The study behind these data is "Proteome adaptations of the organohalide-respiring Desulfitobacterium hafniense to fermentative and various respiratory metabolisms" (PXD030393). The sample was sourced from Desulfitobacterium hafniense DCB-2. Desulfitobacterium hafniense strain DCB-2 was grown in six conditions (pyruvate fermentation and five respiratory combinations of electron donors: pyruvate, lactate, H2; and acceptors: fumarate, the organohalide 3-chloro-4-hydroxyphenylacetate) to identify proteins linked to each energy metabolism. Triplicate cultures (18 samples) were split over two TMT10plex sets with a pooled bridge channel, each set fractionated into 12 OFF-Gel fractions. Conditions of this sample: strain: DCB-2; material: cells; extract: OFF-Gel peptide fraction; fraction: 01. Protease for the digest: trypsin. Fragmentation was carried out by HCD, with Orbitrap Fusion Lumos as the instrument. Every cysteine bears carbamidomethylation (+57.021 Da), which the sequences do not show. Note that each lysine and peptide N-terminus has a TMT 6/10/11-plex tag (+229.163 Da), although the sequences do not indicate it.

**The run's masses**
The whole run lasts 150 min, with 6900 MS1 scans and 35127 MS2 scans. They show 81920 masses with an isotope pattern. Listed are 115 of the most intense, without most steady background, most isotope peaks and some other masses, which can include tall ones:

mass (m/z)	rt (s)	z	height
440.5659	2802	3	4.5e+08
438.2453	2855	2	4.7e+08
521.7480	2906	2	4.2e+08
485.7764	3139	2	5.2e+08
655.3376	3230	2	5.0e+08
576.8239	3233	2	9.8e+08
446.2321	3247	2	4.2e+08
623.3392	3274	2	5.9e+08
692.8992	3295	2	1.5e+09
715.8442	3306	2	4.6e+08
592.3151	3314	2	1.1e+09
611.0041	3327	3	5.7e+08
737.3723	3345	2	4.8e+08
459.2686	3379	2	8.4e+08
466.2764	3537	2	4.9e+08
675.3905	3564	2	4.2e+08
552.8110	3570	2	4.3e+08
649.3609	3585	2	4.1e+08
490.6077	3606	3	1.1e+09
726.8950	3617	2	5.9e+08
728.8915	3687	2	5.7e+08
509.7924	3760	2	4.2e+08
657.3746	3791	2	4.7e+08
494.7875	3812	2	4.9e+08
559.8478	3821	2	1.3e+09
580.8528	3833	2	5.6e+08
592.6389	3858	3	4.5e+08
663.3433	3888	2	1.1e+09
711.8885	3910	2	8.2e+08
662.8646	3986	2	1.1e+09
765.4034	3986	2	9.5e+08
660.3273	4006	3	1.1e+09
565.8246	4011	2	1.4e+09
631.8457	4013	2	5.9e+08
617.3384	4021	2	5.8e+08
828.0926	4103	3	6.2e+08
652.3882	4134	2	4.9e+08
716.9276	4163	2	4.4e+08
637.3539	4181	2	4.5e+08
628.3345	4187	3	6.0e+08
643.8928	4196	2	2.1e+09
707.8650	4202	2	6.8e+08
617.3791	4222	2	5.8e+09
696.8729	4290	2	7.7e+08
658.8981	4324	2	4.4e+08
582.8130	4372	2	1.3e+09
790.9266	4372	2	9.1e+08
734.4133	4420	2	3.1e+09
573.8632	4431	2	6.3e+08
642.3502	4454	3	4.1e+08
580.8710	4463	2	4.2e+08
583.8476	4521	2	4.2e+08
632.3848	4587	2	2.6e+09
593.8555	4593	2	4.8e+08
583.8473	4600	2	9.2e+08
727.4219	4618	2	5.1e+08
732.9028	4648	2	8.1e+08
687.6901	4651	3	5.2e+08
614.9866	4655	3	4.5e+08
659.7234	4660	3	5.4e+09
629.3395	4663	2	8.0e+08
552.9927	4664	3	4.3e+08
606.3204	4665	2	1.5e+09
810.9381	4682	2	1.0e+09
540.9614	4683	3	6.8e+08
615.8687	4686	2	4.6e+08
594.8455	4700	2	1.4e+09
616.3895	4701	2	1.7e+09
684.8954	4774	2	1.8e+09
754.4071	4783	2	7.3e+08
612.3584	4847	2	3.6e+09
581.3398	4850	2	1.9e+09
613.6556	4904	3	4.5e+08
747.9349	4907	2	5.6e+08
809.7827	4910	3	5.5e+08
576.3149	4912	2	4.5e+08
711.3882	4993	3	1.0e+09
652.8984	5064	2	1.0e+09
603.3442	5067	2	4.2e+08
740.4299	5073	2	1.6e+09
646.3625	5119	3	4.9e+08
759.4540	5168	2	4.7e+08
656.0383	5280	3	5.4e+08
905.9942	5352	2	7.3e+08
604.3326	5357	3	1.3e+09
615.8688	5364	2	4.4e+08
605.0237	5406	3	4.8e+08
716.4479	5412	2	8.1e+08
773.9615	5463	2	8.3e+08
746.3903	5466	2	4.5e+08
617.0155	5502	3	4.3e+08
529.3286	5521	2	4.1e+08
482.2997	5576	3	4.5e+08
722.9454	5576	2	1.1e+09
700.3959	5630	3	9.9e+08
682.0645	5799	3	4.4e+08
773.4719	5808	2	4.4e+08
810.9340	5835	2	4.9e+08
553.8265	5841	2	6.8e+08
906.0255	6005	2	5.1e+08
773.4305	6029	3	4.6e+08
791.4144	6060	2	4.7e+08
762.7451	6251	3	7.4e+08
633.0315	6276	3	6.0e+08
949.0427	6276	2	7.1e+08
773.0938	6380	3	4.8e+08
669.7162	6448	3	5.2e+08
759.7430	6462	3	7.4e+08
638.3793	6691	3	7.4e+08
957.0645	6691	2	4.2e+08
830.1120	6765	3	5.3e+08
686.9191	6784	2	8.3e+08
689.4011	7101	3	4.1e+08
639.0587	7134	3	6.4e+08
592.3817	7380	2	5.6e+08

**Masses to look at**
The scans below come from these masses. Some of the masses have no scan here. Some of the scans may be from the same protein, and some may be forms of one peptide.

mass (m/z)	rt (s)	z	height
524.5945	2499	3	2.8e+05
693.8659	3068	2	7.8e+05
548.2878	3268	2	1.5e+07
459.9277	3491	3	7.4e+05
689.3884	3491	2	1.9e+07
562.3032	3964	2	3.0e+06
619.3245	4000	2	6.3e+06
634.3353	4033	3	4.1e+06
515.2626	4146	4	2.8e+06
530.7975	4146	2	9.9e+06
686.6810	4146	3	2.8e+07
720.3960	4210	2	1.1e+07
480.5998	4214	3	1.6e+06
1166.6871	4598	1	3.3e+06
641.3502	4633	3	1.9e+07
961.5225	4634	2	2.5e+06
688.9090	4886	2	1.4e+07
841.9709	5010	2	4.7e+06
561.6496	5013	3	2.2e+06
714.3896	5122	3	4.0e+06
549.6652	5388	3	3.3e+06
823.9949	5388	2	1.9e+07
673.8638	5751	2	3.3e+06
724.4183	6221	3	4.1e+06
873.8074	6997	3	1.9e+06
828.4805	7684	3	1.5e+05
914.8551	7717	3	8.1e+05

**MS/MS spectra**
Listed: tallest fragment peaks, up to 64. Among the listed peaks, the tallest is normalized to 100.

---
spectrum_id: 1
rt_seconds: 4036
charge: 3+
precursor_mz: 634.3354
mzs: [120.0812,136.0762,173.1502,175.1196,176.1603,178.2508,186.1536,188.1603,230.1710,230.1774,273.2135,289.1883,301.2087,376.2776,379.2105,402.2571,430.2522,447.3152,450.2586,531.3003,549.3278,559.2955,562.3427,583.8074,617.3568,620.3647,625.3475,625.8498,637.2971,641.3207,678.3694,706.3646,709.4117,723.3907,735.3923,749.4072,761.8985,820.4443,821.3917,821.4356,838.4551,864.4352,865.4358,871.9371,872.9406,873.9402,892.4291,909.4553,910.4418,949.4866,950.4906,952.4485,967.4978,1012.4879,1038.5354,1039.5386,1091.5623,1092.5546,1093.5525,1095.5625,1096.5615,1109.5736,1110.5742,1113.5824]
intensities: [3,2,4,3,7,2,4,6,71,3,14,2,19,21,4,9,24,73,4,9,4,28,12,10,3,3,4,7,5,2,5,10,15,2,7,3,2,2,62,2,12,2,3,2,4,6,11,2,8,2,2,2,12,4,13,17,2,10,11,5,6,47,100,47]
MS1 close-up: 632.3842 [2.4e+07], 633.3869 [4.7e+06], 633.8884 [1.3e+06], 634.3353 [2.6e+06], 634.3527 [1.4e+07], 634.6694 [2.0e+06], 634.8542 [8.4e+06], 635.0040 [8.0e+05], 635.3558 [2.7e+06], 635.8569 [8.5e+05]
Proposed sequence: GYVAN[Deamidated]GKDEEFGR, 0.70
Source protein: Urocanate reductase (Dhaf_3960, B8FSI5), if the peptide is right
Assignments:
immonium F 120.08
immonium Y 136.08
y1 175.12
whole tag 230.17
y3 379.21
b2 450.26
b3 549.33
y8^2 583.81
b4 620.36
y5 637.30
y9^2 641.32
b5 735.39
b10^2 761.90
y7-NH3 1092.55
y7-NH3 isotope 1093.55

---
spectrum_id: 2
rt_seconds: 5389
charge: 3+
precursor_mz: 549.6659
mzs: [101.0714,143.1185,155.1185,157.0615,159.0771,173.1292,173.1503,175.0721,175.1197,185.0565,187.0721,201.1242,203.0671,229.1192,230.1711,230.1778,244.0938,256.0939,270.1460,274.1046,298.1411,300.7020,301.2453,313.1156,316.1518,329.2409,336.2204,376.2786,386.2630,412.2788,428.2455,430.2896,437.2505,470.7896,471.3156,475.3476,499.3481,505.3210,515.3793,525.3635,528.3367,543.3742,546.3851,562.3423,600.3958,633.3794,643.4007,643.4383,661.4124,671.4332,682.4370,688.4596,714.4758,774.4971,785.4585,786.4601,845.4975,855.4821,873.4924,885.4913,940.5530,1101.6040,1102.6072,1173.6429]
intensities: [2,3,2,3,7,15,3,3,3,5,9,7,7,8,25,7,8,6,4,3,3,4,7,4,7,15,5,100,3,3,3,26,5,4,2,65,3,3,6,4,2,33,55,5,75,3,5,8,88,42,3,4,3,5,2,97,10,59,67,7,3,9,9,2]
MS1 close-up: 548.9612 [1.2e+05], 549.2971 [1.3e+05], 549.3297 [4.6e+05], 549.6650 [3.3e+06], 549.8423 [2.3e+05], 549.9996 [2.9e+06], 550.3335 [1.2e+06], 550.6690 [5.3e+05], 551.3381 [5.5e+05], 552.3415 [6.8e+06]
Proposed sequence: VTLGADSIDAVK, 0.99
Source protein: Urocanate reductase (Dhaf_3960, B8FSI5)
Assignments:
internal AD-CO 159.08
internal SI-CO 173.13
internal DS-CO 175.07
internal DS-H2O 185.06
internal AD 187.07
internal SI 201.12
internal DS 203.07
internal ID 229.12
whole tag 230.17
internal GAD 244.09
internal ADS-H2O 256.09
internal ADS 274.10
internal DSI-H2O 298.14
a1 301.25
internal DSI 316.15
b1 329.24
y1 376.28
b2-H2O 412.28
b2 430.29
y2 475.35
a3 515.38
b3-H2O 525.36
b3 543.37
y3 546.39
b4 600.40
y4-H2O 643.40
a5 643.44
y4 661.41
b5 671.43
y5 774.50
b6 786.46
a7 845.50
b7-H2O 855.48
b7 873.49
b9 1101.60
b9 isotope 1102.61

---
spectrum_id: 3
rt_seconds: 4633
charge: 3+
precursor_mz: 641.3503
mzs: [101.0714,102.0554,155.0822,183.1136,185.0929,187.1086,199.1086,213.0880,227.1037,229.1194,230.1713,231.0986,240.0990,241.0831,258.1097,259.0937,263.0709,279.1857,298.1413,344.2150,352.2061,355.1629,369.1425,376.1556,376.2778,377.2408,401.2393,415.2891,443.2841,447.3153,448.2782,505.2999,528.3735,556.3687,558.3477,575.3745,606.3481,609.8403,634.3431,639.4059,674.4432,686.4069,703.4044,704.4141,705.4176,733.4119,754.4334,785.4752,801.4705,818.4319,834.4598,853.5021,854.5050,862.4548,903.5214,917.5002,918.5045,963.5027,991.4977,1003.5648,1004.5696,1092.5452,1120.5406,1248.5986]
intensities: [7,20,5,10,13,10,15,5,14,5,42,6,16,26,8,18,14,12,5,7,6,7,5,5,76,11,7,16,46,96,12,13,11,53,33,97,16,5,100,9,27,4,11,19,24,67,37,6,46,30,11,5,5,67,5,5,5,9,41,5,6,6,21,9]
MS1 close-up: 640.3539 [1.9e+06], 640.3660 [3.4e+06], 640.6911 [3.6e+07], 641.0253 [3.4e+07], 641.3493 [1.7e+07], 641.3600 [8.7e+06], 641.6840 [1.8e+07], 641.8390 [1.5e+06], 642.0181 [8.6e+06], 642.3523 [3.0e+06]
Proposed sequence: FAGEVEEEQVQAK, 0.99
Source protein: Thioredoxin domain protein (Dhaf_0859, B8FX36)
Assignments:
immonium Q 101.07
immonium E 102.06
internal EV 229.12
whole tag 230.17
internal EE-CO 231.10
internal EQ-H2O 240.10
internal EE-H2O 241.08
internal EQ 258.11
internal EE 259.09
y1 376.28
b1 377.24
y2 447.32
b2 448.28
b3 505.30
y3-NH3 558.35
y3 575.37
a4 606.35
b4 634.34
y4 674.44
a5 705.42
b5 733.41
y5-NH3 785.48
a6 834.46
b6 862.45
a7 963.50
b7 991.50
a8 1092.55
b8 1120.54
b9 1248.60
Likely co-fragmented peptide: GGVIM[Oxidation]DVTTPEQAK/3 at m/z 640.69, with b2 344.22, b3 443.28, b4 556.37, b5 703.40, y4 704.41, y5 801.47, b6 818.43, b7 917.50, y7 1003.56

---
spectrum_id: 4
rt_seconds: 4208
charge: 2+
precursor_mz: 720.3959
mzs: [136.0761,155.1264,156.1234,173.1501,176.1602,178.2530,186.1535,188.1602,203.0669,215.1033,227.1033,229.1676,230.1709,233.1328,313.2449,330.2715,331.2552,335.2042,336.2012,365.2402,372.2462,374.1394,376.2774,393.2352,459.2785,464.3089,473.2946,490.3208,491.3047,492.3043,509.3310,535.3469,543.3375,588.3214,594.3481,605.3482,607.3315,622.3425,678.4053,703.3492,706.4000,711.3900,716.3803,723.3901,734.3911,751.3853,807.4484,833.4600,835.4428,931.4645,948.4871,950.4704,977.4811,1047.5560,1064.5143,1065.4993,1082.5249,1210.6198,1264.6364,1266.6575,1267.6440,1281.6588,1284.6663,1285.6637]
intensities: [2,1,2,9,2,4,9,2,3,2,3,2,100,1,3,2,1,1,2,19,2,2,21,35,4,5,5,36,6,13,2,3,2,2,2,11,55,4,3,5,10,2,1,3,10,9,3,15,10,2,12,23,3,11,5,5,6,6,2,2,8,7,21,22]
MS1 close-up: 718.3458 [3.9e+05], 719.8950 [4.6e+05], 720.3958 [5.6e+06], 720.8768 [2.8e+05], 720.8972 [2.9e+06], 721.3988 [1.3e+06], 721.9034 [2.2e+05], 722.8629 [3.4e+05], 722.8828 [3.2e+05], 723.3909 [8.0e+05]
Proposed sequence: YVDVEDNK, 0.99
Source protein: Thioredoxin domain protein (Dhaf_0859, B8FX36)
Assignments:
immonium Y 136.08
internal VD 215.10
whole tag 230.17
a1 365.24
y1 376.28
b1 393.24
a2 464.31
y2-NH3 473.29
y2 490.32
b2 492.30
y3-NH3 588.32
y3 605.35
b3 607.33
a4 678.41
b4 706.40
prec-H2O^2 711.39
y4-H2O 716.38
y4 734.39
a5 807.45
y5 833.46
b5 835.44
y6-NH3 931.46
y6 948.49
b6 950.47
y7 1047.56
b7 1064.51

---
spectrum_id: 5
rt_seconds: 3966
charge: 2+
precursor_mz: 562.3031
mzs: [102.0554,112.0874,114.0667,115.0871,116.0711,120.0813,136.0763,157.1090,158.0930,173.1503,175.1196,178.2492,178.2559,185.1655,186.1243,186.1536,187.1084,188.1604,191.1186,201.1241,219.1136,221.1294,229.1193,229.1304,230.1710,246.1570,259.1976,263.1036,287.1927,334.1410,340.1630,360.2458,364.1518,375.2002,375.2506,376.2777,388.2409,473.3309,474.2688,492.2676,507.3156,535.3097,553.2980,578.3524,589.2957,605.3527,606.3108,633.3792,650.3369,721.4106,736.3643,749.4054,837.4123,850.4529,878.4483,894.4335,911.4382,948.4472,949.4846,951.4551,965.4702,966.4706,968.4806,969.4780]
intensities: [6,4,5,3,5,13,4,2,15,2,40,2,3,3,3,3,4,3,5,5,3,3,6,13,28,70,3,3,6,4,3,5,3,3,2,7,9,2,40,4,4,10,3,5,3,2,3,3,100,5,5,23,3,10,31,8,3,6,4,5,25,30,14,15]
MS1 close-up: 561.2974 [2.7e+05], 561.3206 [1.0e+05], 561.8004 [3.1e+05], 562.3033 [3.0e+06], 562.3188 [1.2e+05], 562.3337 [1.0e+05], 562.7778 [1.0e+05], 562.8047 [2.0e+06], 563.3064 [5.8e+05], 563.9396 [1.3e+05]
Proposed sequence: GTFDVEAR, 0.99
Source protein: Malate dehydrogenase (Oxaloacetate-decarboxylating) (NADP(+)) (Dhaf_0902, B8FY78)
Assignments:
immonium E 102.06
immonium R-NH3 112.09
immonium F 120.08
y1-H2O 157.11
y1-NH3 158.09
y1 175.12
internal VE-CO 201.12
internal VE 229.12
y2-NH3 229.13
whole tag 230.17
y2 246.16
a1 259.20
internal FD 263.10
b1 287.19
a2 360.25
internal TFD 364.15
y3 375.20
b2 388.24
y4 474.27
a3 507.32
b3 535.31
prec-H2O^2 553.30
y5 589.30
b4 650.34
a5 721.41
y6 736.36
b5 749.41
y7 837.41
a6 850.45
b6 878.45
b7 949.48

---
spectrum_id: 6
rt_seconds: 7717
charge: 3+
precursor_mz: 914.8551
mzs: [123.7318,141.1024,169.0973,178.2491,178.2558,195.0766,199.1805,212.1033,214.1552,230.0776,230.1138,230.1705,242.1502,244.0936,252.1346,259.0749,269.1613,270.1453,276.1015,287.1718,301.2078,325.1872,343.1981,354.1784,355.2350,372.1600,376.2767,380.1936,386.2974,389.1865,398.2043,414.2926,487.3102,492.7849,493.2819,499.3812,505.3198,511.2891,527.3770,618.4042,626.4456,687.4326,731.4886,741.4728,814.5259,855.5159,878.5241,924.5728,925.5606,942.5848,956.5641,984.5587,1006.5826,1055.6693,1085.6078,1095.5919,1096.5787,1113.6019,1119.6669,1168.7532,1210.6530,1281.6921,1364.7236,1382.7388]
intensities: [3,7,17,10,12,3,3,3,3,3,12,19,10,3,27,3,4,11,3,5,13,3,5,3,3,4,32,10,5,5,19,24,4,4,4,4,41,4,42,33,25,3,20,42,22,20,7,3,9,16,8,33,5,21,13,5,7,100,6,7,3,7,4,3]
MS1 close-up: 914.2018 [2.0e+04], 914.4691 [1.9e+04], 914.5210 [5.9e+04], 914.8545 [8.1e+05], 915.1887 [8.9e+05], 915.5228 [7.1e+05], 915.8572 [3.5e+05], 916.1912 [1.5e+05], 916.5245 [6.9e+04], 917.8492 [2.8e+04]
Proposed sequence: AIIVDNEEPATQILQM[Oxidation]LLEK, 0.99
Source protein: Stage 0 sporulation protein A homolog (Dhaf_0410, B8G1V4)
Assignments:
internal PA-CO 141.10
internal PA 169.10
internal TQ-H2O 212.10
internal QI-CO 214.16
internal DN 230.08
internal TQ 230.11
whole tag 230.17
internal QI 242.15
internal NE 244.09
internal PAT-H2O 252.13
internal PAT 270.15
internal QM[Oxidation] 276.10
b1 301.21
internal TQI-H2O 325.19
internal TQI 343.20
internal QIL 355.24
y1 376.28
a2 386.30
internal LQM[Oxidation] 389.19
internal PATQ 398.20
b2 414.29
y2-H2O 487.31
a3 499.38
y2 505.32
internal PATQI 511.29
b3 527.38
y3 618.40
b4 626.45
y4 731.49
b5 741.47
y5-CH4SO 814.53
b6 855.52
y5 878.52
y6-CH4SO 942.58
a7 956.56
b7 984.56
y6 1006.58
y7-CH4SO 1055.67
a8 1085.61
b8-H2O 1095.59
b8-NH3 1096.58
b8 1113.60
y7 1119.67
y8-CH4SO 1168.75
b9 1210.65
b10 1281.69
b11-H2O 1364.72
b11 1382.74

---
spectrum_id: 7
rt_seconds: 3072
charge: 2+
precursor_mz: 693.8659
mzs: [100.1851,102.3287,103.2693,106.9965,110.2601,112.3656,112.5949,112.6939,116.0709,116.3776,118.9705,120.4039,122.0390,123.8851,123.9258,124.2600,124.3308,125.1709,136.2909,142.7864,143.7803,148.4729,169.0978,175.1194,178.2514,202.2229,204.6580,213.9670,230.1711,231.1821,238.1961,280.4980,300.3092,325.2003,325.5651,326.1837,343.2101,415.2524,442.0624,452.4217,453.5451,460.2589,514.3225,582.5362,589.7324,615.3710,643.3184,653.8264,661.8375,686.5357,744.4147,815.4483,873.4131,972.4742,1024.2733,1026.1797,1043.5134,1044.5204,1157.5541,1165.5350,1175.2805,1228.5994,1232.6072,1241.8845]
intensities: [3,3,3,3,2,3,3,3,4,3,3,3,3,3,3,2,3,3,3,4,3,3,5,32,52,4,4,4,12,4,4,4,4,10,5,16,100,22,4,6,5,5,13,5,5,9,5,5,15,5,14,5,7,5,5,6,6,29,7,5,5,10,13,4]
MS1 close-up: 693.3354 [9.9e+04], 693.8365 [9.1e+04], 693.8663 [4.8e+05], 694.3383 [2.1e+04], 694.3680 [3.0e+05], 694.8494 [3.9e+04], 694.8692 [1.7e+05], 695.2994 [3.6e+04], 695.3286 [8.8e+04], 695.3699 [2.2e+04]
Proposed sequence: NAVTQ[Deamidated]AGGDPAR, 0.99
Source protein: Urocanate reductase (Dhaf_3960, B8FSI5)
Assignments:
internal PA 169.10
y1 175.12
whole tag 230.17
y3-H2O 325.20
y3-NH3 326.18
y3 343.21
b2 415.25
b3 514.32
b4 615.37
y7 643.32
b5 744.41
b6 815.45
y9 873.41
y10 972.47
y11 1043.51
b9 1044.52

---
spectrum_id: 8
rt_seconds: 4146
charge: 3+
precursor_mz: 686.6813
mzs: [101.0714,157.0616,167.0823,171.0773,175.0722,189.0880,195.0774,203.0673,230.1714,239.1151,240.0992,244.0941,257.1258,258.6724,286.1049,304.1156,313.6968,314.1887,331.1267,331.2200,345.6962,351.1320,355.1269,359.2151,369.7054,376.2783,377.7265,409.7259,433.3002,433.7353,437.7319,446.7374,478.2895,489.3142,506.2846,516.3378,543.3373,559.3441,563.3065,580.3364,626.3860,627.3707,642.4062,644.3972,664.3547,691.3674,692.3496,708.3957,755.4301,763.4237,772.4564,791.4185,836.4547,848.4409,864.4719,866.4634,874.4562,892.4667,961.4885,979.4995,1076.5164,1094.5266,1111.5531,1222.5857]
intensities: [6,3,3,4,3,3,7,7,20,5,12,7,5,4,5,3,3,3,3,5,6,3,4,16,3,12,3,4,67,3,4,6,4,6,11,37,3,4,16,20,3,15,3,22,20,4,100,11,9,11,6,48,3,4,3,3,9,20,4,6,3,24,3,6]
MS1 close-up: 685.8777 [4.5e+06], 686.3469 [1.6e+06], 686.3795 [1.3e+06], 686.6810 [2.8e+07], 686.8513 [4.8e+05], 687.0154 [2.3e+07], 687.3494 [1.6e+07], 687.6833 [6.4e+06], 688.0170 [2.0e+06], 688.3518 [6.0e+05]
Proposed sequence: EFGEVTSDQQQM[Oxidation]GK, 0.99
Source protein: Chaperone protein DnaJ (dnaJ, B8FUN3)
Assignments:
immonium Q 101.07
internal TS-H2O 171.08
internal SD-CO 175.07
internal TS 189.09
internal SD 203.07
whole tag 230.17
internal DQ 244.09
internal QQ 257.13
internal TSD-H2O 286.10
internal TSD 304.12
internal SDQ 331.13
a1 331.22
b1 359.22
y1 376.28
y2 433.30
a2 478.29
b2 506.28
y3-CH4SO 516.34
b3 563.31
y3 580.34
y4-CH4SO 644.40
a4 664.35
y4-NH3 691.37
b4 692.35
y4 708.40
a5 763.42
y5-CH4SO 772.46
b5 791.42
y5 836.45
a6 864.47
b6-H2O 874.46
b6 892.47
b7-H2O 961.49
b7 979.50
b8-H2O 1076.52
b8 1094.53
b9 1222.59

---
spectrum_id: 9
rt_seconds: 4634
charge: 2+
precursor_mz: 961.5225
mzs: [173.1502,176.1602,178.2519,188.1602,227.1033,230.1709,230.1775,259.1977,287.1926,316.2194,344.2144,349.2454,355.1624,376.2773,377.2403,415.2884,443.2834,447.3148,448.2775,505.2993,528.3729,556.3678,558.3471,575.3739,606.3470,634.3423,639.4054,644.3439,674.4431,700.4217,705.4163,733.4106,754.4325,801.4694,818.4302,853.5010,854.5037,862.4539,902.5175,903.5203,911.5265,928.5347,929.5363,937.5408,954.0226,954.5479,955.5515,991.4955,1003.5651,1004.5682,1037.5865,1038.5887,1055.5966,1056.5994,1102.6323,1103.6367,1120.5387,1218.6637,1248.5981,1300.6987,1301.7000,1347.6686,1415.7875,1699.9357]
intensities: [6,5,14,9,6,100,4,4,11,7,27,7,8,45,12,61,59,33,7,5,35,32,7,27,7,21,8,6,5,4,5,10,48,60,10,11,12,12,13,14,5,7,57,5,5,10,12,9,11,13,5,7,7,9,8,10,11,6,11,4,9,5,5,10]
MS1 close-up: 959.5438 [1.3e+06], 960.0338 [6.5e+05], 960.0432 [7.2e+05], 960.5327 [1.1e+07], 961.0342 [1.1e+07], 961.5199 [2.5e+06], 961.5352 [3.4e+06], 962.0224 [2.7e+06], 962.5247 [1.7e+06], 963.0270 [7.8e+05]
The same neutral mass as scan 3, in a different charge state and at about the same time. Shared peaks include that scan's b6, b7, b8, b9, y1, y2, y3 and y4.
Proposed sequence: FAGEVEEEQVQAK, 0.99
Source protein: Thioredoxin domain protein (Dhaf_0859, B8FX36)
Assignments:
whole tag 230.17
a1 349.25
y1 376.28
b1 377.24
y2 447.31
b2 448.28
b3 505.30
y3-NH3 558.35
y3 575.37
a4 606.35
b4 634.34
y4 674.44
a5 705.42
b5 733.41
b6 862.45
b7 991.50
b8 1120.54
b9 1248.60
b10 1347.67
Likely co-fragmented peptide: GGVIM[Oxidation]DVTTPEQAK/2 at m/z 960.53, with b2 344.21, b3 443.28, b4 556.37, y5 801.47, b6 818.43, y6 902.52, y7 1003.57, y8 1102.63

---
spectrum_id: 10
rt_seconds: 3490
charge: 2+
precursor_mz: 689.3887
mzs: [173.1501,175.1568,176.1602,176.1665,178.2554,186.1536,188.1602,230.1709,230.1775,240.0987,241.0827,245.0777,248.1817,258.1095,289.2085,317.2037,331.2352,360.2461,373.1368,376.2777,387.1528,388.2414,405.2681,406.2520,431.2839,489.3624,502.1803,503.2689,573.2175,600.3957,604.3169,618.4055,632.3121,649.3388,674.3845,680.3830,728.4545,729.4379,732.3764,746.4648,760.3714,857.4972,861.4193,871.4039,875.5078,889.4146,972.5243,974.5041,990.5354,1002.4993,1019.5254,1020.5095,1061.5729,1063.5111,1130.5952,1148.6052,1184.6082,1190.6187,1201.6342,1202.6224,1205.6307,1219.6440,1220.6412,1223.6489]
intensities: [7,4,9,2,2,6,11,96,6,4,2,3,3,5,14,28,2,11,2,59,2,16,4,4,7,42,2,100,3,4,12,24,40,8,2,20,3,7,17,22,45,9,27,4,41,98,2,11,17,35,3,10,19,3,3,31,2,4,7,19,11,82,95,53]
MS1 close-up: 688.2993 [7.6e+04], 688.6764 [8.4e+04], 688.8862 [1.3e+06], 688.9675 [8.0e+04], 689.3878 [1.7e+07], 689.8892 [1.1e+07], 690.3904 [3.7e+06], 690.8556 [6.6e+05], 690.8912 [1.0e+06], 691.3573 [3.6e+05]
Proposed sequence: SADEQEIK, 0.99
Source protein: Chaperone protein DnaJ (dnaJ, B8FUN3)
Assignments:
whole tag 230.17
internal EQ-H2O 240.10
internal DE 245.08
internal EQ 258.11
a1 289.21
b1 317.20
a2 360.25
internal DEQ 373.14
y1 376.28
internal EQE 387.15
b2 388.24
y2 489.36
internal DEQE 502.18
b3 503.27
y3-H2O 600.40
a4 604.32
y3 618.41
b4 632.31
prec-H2O^2 680.38
y4-H2O 728.45
y4-NH3 729.44
a5 732.38
y4 746.46
b5 760.37
y5-H2O 857.50
a6 861.42
b6-H2O 871.40
y5 875.51
b6 889.41
y6-H2O 972.52
a7 974.50
y6 990.54
b7 1002.50
y7 1061.57

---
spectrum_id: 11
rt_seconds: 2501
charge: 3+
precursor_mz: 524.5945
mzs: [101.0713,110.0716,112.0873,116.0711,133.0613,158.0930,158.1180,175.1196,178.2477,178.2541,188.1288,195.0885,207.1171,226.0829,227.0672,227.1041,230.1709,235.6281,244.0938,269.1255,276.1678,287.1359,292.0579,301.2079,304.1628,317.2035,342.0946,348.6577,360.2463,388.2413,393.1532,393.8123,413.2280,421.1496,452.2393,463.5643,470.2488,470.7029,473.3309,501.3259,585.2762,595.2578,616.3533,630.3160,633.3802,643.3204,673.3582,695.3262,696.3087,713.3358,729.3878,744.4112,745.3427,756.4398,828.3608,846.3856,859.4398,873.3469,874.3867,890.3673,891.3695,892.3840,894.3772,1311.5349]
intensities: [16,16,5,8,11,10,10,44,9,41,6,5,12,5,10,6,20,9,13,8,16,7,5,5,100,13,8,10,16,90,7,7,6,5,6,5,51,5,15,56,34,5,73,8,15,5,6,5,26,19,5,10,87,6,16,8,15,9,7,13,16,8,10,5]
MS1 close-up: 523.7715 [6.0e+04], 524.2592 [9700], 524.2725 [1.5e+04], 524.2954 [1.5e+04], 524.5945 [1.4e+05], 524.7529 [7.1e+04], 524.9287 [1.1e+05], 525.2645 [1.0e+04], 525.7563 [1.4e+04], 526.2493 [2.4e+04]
Proposed sequence: SAIDQDQDGHTR, 0.99
Source protein: Hemerythrin-like metal-binding protein (Dhaf_0183, B8FZG8)
Assignments:
immonium Q 101.07
immonium H 110.07
immonium R-NH3 112.09
y1-NH3 158.09
y1 175.12
internal GH 195.09
y3^2 207.12
whole tag 230.17
y4^2 235.63
internal DQ 244.09
y2 276.17
b1 317.20
y6-NH3^2 348.66
a2 360.25
b2 388.24
y3 413.23
y4-H2O 452.24
y4 470.25
a3 473.33
b3 501.33
y5 585.28
b4 616.35
y6-H2O 695.33
y6-NH3 696.31
y6 713.34
b5 744.41
y7 828.36
b6 859.44

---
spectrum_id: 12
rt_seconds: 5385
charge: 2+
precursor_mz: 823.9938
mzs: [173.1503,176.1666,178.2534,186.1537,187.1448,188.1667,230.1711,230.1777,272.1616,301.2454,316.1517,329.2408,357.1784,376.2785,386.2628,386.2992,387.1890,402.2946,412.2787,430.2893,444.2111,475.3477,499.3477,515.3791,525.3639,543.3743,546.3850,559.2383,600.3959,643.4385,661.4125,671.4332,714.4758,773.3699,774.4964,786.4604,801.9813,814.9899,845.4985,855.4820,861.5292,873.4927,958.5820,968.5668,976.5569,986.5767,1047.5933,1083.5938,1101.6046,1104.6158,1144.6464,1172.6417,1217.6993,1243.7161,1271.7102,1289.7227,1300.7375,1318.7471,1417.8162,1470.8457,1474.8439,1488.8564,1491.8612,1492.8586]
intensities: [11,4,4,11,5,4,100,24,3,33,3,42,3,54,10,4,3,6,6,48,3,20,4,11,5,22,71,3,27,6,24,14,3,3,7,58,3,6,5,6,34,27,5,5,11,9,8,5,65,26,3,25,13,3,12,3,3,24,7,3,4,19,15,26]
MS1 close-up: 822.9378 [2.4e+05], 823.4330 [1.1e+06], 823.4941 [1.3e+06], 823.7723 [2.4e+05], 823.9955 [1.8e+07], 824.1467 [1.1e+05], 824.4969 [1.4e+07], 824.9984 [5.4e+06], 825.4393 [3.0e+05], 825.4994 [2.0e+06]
Same neutral mass as scan 2, in a different charge state and at about the same time. Shared peaks include scan 2's b6, b7, b9, y1, y2, y3, y4 and y5.
Proposed sequence: VTLGADSIDAVK, 0.99
Source protein: Urocanate reductase (Dhaf_3960, B8FSI5)
Assignments:
whole tag 230.17
internal TLG 272.16
a1 301.25
internal DSI 316.15
b1 329.24
internal LGAD 357.18
y1 376.28
internal ADSI 387.19
a2 402.29
b2-H2O 412.28
b2 430.29
y2 475.35
a3 515.38
b3-H2O 525.36
b3 543.37
y3 546.39
b4 600.40
a5 643.44
y4 661.41
b5 671.43
y5 774.50
b6 786.46
prec-H2O^2 814.99
a7 845.50
b7-H2O 855.48
y6 861.53
b7 873.49
a8 958.58
b8-H2O 968.57
y7 976.56
b8 986.58
y8 1047.59
b9-H2O 1083.59
b9 1101.60
y9 1104.62
a10 1144.65
b10 1172.64
y10 1217.70
a11 1243.72
b11 1271.71
y11-H2O 1300.74
y11 1318.75

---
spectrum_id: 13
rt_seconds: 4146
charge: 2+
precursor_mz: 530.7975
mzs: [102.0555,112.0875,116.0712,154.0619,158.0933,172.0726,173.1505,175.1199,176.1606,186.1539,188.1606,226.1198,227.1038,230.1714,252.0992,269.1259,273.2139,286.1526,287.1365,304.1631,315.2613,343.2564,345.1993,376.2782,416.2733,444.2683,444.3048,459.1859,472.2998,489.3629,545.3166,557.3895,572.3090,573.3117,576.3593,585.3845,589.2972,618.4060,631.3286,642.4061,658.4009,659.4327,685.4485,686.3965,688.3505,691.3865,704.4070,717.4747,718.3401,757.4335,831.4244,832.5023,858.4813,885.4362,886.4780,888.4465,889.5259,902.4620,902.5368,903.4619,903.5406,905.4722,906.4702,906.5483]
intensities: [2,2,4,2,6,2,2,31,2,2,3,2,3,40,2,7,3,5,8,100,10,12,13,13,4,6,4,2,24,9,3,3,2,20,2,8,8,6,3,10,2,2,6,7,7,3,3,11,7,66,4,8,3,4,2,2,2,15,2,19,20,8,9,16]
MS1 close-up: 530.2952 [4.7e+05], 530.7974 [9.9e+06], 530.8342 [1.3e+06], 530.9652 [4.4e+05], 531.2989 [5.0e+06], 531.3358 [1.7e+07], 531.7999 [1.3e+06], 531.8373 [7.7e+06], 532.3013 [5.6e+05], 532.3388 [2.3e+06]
Proposed sequence: IELGDER, 0.99
Source protein: Uncharacterized protein (Dhaf_0544, B8FUW5)
Assignments:
immonium E 102.06
immonium R-NH3 112.09
y1-NH3 158.09
y1 175.12
whole tag 230.17
y2-H2O 286.15
y2-NH3 287.14
y2 304.16
a1 315.26
b1 343.26
a2 444.30
y4-NH3 459.19
b2 472.30
a3 557.39
b3 585.38
y5 589.30
b4 642.41
y6 718.34
b5 757.43
a6 858.48
b6 886.48

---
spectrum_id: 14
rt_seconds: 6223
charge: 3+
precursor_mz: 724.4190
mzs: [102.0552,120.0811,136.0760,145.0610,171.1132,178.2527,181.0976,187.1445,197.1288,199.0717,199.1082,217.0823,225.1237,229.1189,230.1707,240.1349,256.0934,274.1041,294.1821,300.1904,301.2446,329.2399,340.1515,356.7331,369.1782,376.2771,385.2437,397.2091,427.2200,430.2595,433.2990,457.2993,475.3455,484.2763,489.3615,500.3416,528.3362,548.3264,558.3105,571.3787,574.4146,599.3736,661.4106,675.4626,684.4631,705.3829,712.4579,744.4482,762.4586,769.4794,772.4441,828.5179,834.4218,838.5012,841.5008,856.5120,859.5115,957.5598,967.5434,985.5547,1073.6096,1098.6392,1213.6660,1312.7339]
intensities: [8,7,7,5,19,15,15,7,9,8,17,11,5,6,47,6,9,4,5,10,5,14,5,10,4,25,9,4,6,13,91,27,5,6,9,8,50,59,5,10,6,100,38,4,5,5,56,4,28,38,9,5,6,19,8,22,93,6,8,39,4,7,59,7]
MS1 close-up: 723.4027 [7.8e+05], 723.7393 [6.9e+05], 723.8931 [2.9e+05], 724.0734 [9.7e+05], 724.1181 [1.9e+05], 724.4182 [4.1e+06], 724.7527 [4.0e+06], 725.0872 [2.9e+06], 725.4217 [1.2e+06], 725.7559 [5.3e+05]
Proposed sequence: VQAALGSELDVPTLDGK, 0.99
Source protein: Chaperone protein DnaJ (dnaJ, B8FUN3)
Assignments:
immonium E 102.06
internal GS 145.06
internal LG 171.11
internal PT-H2O 181.10
internal VP 197.13
internal SE-H2O 199.07
internal PT 199.11
internal SE 217.08
internal LD 229.12
whole tag 230.17
internal GSE-H2O 256.09
internal GSE 274.10
a1 301.24
b1 329.24
y1 376.28
internal PTLD 427.22
y6^2 430.26
y2 433.30
b2 457.30
a3 500.34
b3 528.34
y3 548.33
a4 571.38
b4 599.37
y4 661.41
a5 684.46
b5 712.46
y5-H2O 744.45
y5 762.46
b6 769.48
a7 828.52
b7-H2O 838.50
y6-H2O 841.50
b7 856.51
y6 859.51
a8 957.56
b8-H2O 967.54
b8 985.55
y8 1073.61
b9 1098.64
b10 1213.67
b11 1312.73

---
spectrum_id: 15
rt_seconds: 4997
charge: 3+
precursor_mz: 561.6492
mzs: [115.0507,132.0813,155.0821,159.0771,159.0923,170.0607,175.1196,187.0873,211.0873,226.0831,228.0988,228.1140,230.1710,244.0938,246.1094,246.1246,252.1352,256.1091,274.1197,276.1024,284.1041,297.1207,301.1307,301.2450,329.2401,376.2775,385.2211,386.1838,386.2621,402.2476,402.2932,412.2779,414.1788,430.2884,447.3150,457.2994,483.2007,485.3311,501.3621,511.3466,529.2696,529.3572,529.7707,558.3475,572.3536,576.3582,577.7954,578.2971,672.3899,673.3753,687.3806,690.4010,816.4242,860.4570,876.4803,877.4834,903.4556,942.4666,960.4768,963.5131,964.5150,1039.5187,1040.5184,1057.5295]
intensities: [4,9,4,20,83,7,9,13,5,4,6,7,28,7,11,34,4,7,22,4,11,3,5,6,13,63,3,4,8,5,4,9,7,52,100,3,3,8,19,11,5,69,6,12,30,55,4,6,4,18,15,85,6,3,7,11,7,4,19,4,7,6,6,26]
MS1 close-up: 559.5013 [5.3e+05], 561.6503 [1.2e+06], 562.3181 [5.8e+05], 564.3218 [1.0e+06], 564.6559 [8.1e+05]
Proposed sequence: VTVPPGSEDGLNLR, 0.99
Source protein: Chaperone protein DnaJ (dnaJ, B8FUN3)
Assignments:
y1 175.12
whole tag 230.17
internal PPG 252.14
a1 301.25
b1 329.24
y3-NH3 385.22
y3 402.25
a2 402.29
b2-H2O 412.28
b2 430.29
a3 501.36
b3-H2O 511.35
y10^2 529.27
b3 529.36
y10^2 isotope 529.77
y5 572.35
y11^2 577.80
y6 687.38
y7 816.42
y8 903.46
y9-H2O 942.47
y9 960.48
y10-H2O 1039.52
y10-H2O isotope 1040.52
y10 1057.53

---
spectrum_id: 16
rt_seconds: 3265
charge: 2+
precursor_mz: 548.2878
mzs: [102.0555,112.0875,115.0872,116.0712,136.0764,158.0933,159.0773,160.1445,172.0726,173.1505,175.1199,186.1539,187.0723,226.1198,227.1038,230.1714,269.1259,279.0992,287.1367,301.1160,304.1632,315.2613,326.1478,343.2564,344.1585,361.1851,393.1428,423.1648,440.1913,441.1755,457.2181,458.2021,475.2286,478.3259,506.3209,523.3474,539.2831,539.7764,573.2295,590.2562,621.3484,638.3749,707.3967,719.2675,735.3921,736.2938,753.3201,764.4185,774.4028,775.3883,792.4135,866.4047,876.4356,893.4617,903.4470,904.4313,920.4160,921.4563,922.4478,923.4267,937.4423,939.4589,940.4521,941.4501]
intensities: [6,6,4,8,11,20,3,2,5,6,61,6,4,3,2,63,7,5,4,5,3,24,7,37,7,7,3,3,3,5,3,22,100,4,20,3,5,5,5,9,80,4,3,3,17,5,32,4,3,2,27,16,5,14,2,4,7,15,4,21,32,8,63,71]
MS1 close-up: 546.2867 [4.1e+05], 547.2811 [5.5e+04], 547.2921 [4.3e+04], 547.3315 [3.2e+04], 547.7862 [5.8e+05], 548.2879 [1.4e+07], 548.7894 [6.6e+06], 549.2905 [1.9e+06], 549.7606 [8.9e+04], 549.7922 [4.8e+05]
Proposed sequence: IYDNGER, 0.99
Source protein: Thioredoxin domain protein (Dhaf_0859, B8FX36)
Assignments:
immonium E 102.06
immonium R-NH3 112.09
immonium Y 136.08
y1-NH3 158.09
internal GE-CO 159.08
internal NG 172.07
y1 175.12
internal GE 187.07
whole tag 230.17
internal YD 279.10
y2-NH3 287.14
internal NGE 301.12
y2 304.16
a1 315.26
b1 343.26
y3-NH3 344.16
y3 361.19
internal YDN 393.14
y4-H2O 457.22
y4-NH3 458.20
y4 475.23
a2 478.33
b2 506.32
prec-H2O^2 539.28
prec-NH3^2 539.78
y5-NH3 573.23
y5 590.26
b3 621.35
a4 707.40
b4 735.39
y6-NH3 736.29
y6 753.32
a5 764.42
b5-H2O 774.40
b5-NH3 775.39
b5 792.41
a6 893.46
b6-H2O 903.45
b6-NH3 904.43
b6 921.46

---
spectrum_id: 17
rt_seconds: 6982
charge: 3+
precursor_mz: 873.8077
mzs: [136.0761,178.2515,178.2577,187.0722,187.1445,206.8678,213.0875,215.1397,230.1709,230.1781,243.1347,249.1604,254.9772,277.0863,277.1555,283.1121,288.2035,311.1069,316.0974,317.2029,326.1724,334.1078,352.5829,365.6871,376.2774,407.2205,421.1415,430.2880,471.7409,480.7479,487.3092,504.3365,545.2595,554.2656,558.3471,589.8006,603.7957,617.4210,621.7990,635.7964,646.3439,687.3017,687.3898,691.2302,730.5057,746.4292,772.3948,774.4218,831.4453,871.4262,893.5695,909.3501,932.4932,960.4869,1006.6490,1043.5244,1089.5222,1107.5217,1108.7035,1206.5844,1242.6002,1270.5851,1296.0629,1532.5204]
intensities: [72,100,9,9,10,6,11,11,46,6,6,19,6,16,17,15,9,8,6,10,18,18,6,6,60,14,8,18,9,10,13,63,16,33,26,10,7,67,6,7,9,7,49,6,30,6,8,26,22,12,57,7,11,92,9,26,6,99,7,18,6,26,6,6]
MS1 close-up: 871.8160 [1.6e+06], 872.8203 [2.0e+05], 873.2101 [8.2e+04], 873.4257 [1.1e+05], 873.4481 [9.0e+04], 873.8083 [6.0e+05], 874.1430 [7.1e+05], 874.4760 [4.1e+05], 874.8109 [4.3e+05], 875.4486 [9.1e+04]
Proposed sequence: SIQESGEM[Oxidation]YLETIYILQK, 0.99
Source protein: Iron (Metal) dependent repressor, DtxR family (Dhaf_3457, B8FQ14)
Assignments:
immonium Y 136.08
internal GE 187.07
internal TI-CO 187.14
internal TI 215.14
whole tag 230.17
internal LE 243.13
internal YL-CO 249.16
internal EM[Oxidation] 277.09
internal YL 277.16
internal M[Oxidation]Y-CO 283.11
internal M[Oxidation]Y 311.11
internal GEM[Oxidation]-H2O 316.10
b1 317.20
internal GEM[Oxidation] 334.11
y1 376.28
internal SGEM[Oxidation] 421.14
b2 430.29
y2-NH3 487.31
y2 504.34
b3 558.35
y3 617.42
b4 687.39
y4 730.51
a5 746.43
b5 774.42
b6 831.45
y5 893.57
a7 932.49
b7 960.49
y6 1006.65
b8-CH4SO 1043.52
b8-H2O 1089.52
b8 1107.52
b9-CH4SO 1206.58
a9 1242.60
b9 1270.59

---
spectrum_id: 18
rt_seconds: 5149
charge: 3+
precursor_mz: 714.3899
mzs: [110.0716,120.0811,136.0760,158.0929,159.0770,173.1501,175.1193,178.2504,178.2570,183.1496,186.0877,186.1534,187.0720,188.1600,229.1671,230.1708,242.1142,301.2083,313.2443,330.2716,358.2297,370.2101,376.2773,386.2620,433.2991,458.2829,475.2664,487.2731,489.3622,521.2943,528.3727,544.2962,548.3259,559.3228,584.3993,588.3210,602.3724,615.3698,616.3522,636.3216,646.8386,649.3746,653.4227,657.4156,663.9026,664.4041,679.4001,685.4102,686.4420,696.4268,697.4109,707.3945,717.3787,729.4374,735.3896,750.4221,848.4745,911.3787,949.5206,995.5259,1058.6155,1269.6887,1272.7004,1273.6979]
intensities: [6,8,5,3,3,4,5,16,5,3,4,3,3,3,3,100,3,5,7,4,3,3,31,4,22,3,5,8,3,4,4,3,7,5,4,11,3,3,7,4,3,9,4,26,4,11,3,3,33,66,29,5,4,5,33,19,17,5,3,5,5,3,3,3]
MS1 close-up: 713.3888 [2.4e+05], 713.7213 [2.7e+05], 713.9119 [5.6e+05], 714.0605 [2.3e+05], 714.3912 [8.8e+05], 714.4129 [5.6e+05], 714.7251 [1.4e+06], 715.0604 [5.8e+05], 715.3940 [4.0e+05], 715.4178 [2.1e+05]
Proposed sequence: AADTFITGTNAVTTDGK, 0.99
Source protein: LUD domain-containing protein (Dhaf_0096, B8FY60)
Assignments:
immonium F 120.08
whole tag 230.17
b1 301.21
y1 376.28
y2 433.30
b3 487.27
y3 548.33
b4 588.32
y4 649.37
a5 707.39
b5-H2O 717.38
b5 735.39
y5 750.42
b6 848.47
b7 949.52

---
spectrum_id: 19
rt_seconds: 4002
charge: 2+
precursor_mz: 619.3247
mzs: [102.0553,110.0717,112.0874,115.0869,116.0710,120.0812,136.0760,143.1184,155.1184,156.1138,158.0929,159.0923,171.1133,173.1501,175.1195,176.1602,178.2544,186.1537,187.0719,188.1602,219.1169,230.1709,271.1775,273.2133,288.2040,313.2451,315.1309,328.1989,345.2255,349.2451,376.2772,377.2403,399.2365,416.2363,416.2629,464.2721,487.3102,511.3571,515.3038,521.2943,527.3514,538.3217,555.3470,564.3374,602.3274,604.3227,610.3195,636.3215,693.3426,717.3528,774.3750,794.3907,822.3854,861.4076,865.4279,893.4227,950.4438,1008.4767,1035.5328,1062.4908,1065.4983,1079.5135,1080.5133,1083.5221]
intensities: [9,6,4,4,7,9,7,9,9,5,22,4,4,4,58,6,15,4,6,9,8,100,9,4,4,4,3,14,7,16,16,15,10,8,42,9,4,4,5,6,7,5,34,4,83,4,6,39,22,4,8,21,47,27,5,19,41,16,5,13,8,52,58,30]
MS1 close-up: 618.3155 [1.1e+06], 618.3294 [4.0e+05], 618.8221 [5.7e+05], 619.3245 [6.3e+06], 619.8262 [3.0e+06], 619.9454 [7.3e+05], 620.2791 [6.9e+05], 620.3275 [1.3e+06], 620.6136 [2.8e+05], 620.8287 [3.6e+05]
Proposed sequence: FSGN[Deamidated]GEAGLR, 0.99
Source protein: Chaperone protein DnaJ (dnaJ, B8FUN3)
Assignments:
immonium E 102.06
immonium R-NH3 112.09
immonium F 120.08
internal GL-CO 143.12
y1-NH3 158.09
internal GL 171.11
y1 175.12
internal GE 187.07
whole tag 230.17
y2-NH3 271.18
y2 288.20
internal GEAG 315.13
y3-NH3 328.20
y3 345.23
a1 349.25
b1 377.24
y4-NH3 399.24
y4 416.26
b2 464.27
b3 521.29
y6 602.33
prec-H2O^2 610.32
b4 636.32
b5 693.34
y7 717.35
y8 774.38
a6 794.39
b6 822.39
y9 861.41
a7 865.43
b7 893.42
b8 950.44

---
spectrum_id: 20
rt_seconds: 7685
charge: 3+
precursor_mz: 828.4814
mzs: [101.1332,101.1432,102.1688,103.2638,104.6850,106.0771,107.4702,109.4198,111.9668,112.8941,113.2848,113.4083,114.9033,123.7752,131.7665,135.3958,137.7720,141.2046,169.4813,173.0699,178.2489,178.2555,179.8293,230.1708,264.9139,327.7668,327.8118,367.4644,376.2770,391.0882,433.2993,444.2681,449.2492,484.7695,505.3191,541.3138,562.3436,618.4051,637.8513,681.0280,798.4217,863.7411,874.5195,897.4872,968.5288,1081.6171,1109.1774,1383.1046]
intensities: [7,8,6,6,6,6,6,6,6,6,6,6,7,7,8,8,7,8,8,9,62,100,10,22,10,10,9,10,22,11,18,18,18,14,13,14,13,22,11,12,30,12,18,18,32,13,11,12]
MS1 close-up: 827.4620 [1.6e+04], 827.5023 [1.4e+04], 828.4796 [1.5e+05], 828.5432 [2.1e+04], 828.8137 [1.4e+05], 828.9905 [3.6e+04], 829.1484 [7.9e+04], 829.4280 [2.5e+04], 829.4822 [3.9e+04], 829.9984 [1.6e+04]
Proposed sequence: VDPEQVALNLTSLLAQEGK, 0.99
Source protein: Malate dehydrogenase (Oxaloacetate-decarboxylating) (NADP(+)) (Dhaf_0902, B8FY78)
Assignments:
whole tag 230.17
y1 376.28
y2 433.30
b2 444.27
b3 541.31
y3 562.34
b5 798.42
y6 874.52
b6 897.49
b7 968.53
b8 1081.62

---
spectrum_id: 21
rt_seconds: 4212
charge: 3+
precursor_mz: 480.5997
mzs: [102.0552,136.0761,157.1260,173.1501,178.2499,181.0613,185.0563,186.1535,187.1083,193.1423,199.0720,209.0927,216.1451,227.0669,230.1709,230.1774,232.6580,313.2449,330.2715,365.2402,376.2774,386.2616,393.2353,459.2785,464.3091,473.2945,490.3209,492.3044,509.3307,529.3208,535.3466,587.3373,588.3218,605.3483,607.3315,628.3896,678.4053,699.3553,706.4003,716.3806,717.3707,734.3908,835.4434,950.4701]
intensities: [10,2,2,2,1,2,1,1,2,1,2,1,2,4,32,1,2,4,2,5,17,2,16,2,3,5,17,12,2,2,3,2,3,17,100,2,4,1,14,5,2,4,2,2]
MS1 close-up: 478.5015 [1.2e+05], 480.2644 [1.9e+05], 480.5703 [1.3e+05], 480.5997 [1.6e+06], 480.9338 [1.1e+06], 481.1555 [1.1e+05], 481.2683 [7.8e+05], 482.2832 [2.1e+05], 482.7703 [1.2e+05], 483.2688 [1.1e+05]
The same neutral mass as scan 4, at another charge and at about the same time. Recurring here: scan 4's b3, b4, b5, b6, y1, y2, y3 and y4.
Proposed sequence: YVDVEDNK, 0.99
Source protein: Thioredoxin domain protein (Dhaf_0859, B8FX36)
Assignments:
immonium E 102.06
immonium Y 136.08
whole tag 230.17
a1 365.24
y1 376.28
b1 393.24
a2 464.31
y2-NH3 473.29
y2 490.32
b2 492.30
y3-H2O 587.34
y3-NH3 588.32
y3 605.35
b3 607.33
a4 678.41
b4 706.40
y4-H2O 716.38
y4-NH3 717.37
y4 734.39
b5 835.44
b6 950.47

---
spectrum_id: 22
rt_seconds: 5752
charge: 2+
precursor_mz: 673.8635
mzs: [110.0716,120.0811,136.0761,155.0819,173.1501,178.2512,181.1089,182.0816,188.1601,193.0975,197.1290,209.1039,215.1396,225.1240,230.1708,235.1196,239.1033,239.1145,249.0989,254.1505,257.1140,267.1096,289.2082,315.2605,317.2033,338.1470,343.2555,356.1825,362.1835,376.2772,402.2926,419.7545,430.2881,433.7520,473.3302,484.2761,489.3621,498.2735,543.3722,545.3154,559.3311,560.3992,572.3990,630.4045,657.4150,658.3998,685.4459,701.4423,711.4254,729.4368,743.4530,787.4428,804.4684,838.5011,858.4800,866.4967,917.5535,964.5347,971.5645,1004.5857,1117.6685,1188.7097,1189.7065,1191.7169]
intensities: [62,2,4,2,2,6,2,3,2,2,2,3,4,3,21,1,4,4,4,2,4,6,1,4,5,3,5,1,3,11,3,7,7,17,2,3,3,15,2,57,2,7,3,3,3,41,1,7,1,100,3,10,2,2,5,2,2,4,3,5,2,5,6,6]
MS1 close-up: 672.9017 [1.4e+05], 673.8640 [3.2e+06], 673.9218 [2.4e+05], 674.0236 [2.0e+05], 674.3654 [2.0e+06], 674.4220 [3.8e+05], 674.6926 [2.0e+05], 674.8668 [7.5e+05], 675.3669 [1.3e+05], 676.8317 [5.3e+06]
Proposed sequence: SIDIAHELGY, 0.99
Source protein: Iron (Metal) dependent repressor, DtxR family (Dhaf_3457, B8FQ14)
Assignments:
immonium H 110.07
immonium Y 136.08
internal AH-CO 181.11
y1 182.08
internal AH 209.10
whole tag 230.17
y2 239.10
internal HE-CO 239.11
internal HE-H2O 249.10
internal HE 267.11
a1 289.21
b1 317.20
internal AHE 338.15
a2 402.29
b2 430.29
b6^2 433.75
b7^2 498.27
b3 545.32
a4 630.40
b4 658.40
a5 701.44
b5-H2O 711.43
b5 729.44
a6 838.50
b6 866.50

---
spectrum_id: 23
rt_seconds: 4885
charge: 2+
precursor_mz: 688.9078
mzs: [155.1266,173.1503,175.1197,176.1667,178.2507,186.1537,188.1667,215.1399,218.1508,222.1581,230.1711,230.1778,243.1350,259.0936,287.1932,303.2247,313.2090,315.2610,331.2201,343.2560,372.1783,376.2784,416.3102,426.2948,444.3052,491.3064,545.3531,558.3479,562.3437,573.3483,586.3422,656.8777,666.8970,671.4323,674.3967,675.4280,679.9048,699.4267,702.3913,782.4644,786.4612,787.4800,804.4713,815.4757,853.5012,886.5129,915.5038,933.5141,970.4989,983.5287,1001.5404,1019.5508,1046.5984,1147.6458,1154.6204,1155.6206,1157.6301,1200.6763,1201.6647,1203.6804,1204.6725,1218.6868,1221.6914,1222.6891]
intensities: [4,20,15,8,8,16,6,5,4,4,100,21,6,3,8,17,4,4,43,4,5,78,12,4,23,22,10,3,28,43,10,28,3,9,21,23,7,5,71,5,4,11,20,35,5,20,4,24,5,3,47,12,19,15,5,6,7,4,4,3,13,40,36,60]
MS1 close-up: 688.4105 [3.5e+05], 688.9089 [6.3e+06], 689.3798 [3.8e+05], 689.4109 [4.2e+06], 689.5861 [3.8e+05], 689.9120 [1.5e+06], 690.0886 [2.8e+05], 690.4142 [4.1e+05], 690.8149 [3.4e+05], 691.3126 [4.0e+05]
Proposed sequence: TIEELADK, 0.99
Source protein: Urocanate reductase (Dhaf_3960, B8FSI5)
Assignments:
internal IE-CO 215.14
whole tag 230.17
internal IE 243.14
internal EE 259.09
a1 303.22
b1 331.22
internal IEE 372.18
y1 376.28
a2 416.31
b2-H2O 426.29
b2 444.31
y2 491.31
a3 545.35
y3 562.34
b3 573.35
a4 674.40
y4 675.43
prec-H2O^2 679.90
b4 702.39
y5-H2O 786.46
a5 787.48
y5 804.47
b5 815.48
b6 886.51
y6-H2O 915.50
y6 933.51
b7-H2O 983.53
b7 1001.54
y7 1046.60

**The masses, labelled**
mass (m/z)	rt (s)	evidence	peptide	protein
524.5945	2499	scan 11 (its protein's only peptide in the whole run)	SAIDQDQDGHTR	Hemerythrin-like metal-binding protein (B8FZG8) (rests on one peptide)
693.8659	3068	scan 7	NAVTQ[Deamidated]AGGDPAR	Urocanate reductase (B8FSI5)
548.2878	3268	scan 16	IYDNGER	Thioredoxin domain protein (B8FX36)
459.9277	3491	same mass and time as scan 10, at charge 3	SADEQEIK	dnaJ
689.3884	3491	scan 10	SADEQEIK	dnaJ
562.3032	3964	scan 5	GTFDVEAR	Malate dehydrogenase (Oxaloacetate-decarboxylating) (NADP(+)) (B8FY78)
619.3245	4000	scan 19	FSGN[Deamidated]GEAGLR	dnaJ
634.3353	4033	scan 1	GYVAN[Deamidated]GKDEEFGR (uncertain)	Urocanate reductase (B8FSI5), if the peptide is right
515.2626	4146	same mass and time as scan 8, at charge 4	EFGEVTSDQQQM[Oxidation]GK	dnaJ
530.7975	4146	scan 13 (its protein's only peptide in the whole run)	IELGDER	Uncharacterized protein (B8FUW5) (rests on one peptide)
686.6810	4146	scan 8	EFGEVTSDQQQM[Oxidation]GK	dnaJ
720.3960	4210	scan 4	YVDVEDNK	Thioredoxin domain protein (B8FX36)
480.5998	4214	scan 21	YVDVEDNK	Thioredoxin domain protein (B8FX36)
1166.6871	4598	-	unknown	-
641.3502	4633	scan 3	FAGEVEEEQVQAK	Thioredoxin domain protein (B8FX36)
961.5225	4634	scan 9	FAGEVEEEQVQAK	Thioredoxin domain protein (B8FX36)
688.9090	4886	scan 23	TIEELADK	Urocanate reductase (B8FSI5)
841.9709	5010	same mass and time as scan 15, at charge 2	VTVPPGSEDGLNLR	dnaJ
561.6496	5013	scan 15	VTVPPGSEDGLNLR	dnaJ
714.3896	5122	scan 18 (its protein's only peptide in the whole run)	AADTFITGTNAVTTDGK	LUD domain-containing protein (B8FY60) (rests on one peptide)
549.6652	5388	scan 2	VTLGADSIDAVK	Urocanate reductase (B8FSI5)
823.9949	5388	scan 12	VTLGADSIDAVK	Urocanate reductase (B8FSI5)
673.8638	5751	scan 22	SIDIAHELGY	Iron (Metal) dependent repressor, DtxR family (B8FQ14)
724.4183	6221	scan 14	VQAALGSELDVPTLDGK	dnaJ
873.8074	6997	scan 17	SIQESGEM[Oxidation]YLETIYILQK	Iron (Metal) dependent repressor, DtxR family (B8FQ14)
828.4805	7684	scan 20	VDPEQVALNLTSLLAQEGK	Malate dehydrogenase (Oxaloacetate-decarboxylating) (NADP(+)) (B8FY78)
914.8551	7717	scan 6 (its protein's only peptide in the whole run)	AIIVDNEEPATQILQM[Oxidation]LLEK	Stage 0 sporulation protein A homolog (B8G1V4) (rests on one peptide)

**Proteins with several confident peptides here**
- Scans 2, 7, 12 and 23: 3 peptides of Urocanate reductase (Dhaf_3960, B8FSI5). These scans cover residues 60-71, 120-131 and 458-465 of its 577 residues. Scan 1 may belong here too.
- Scans 3, 4, 9, 16 and 21: 3 peptides of Thioredoxin domain protein (Dhaf_0859, B8FX36). These scans cover residues 15-21, 56-63 and 89-101 of its 107 residues.
- Scans 5 and 20: 2 peptides of Malate dehydrogenase (Oxaloacetate-decarboxylating) (NADP(+)) (Dhaf_0902, B8FY78). These scans cover residues 327-334 and 393-411 of its 411 residues.
- Scans 8, 10, 14, 15 and 19: 5 peptides of Chaperone protein DnaJ (dnaJ, B8FUN3). These scans cover residues 14-21, 218-241, 276-292 and 347-360 of its 377 residues.
- Scans 17 and 22: 2 peptides of Iron (Metal) dependent repressor, DtxR family (Dhaf_3457, B8FQ14). These scans cover residues 2-19 and 26-35 of its 126 residues.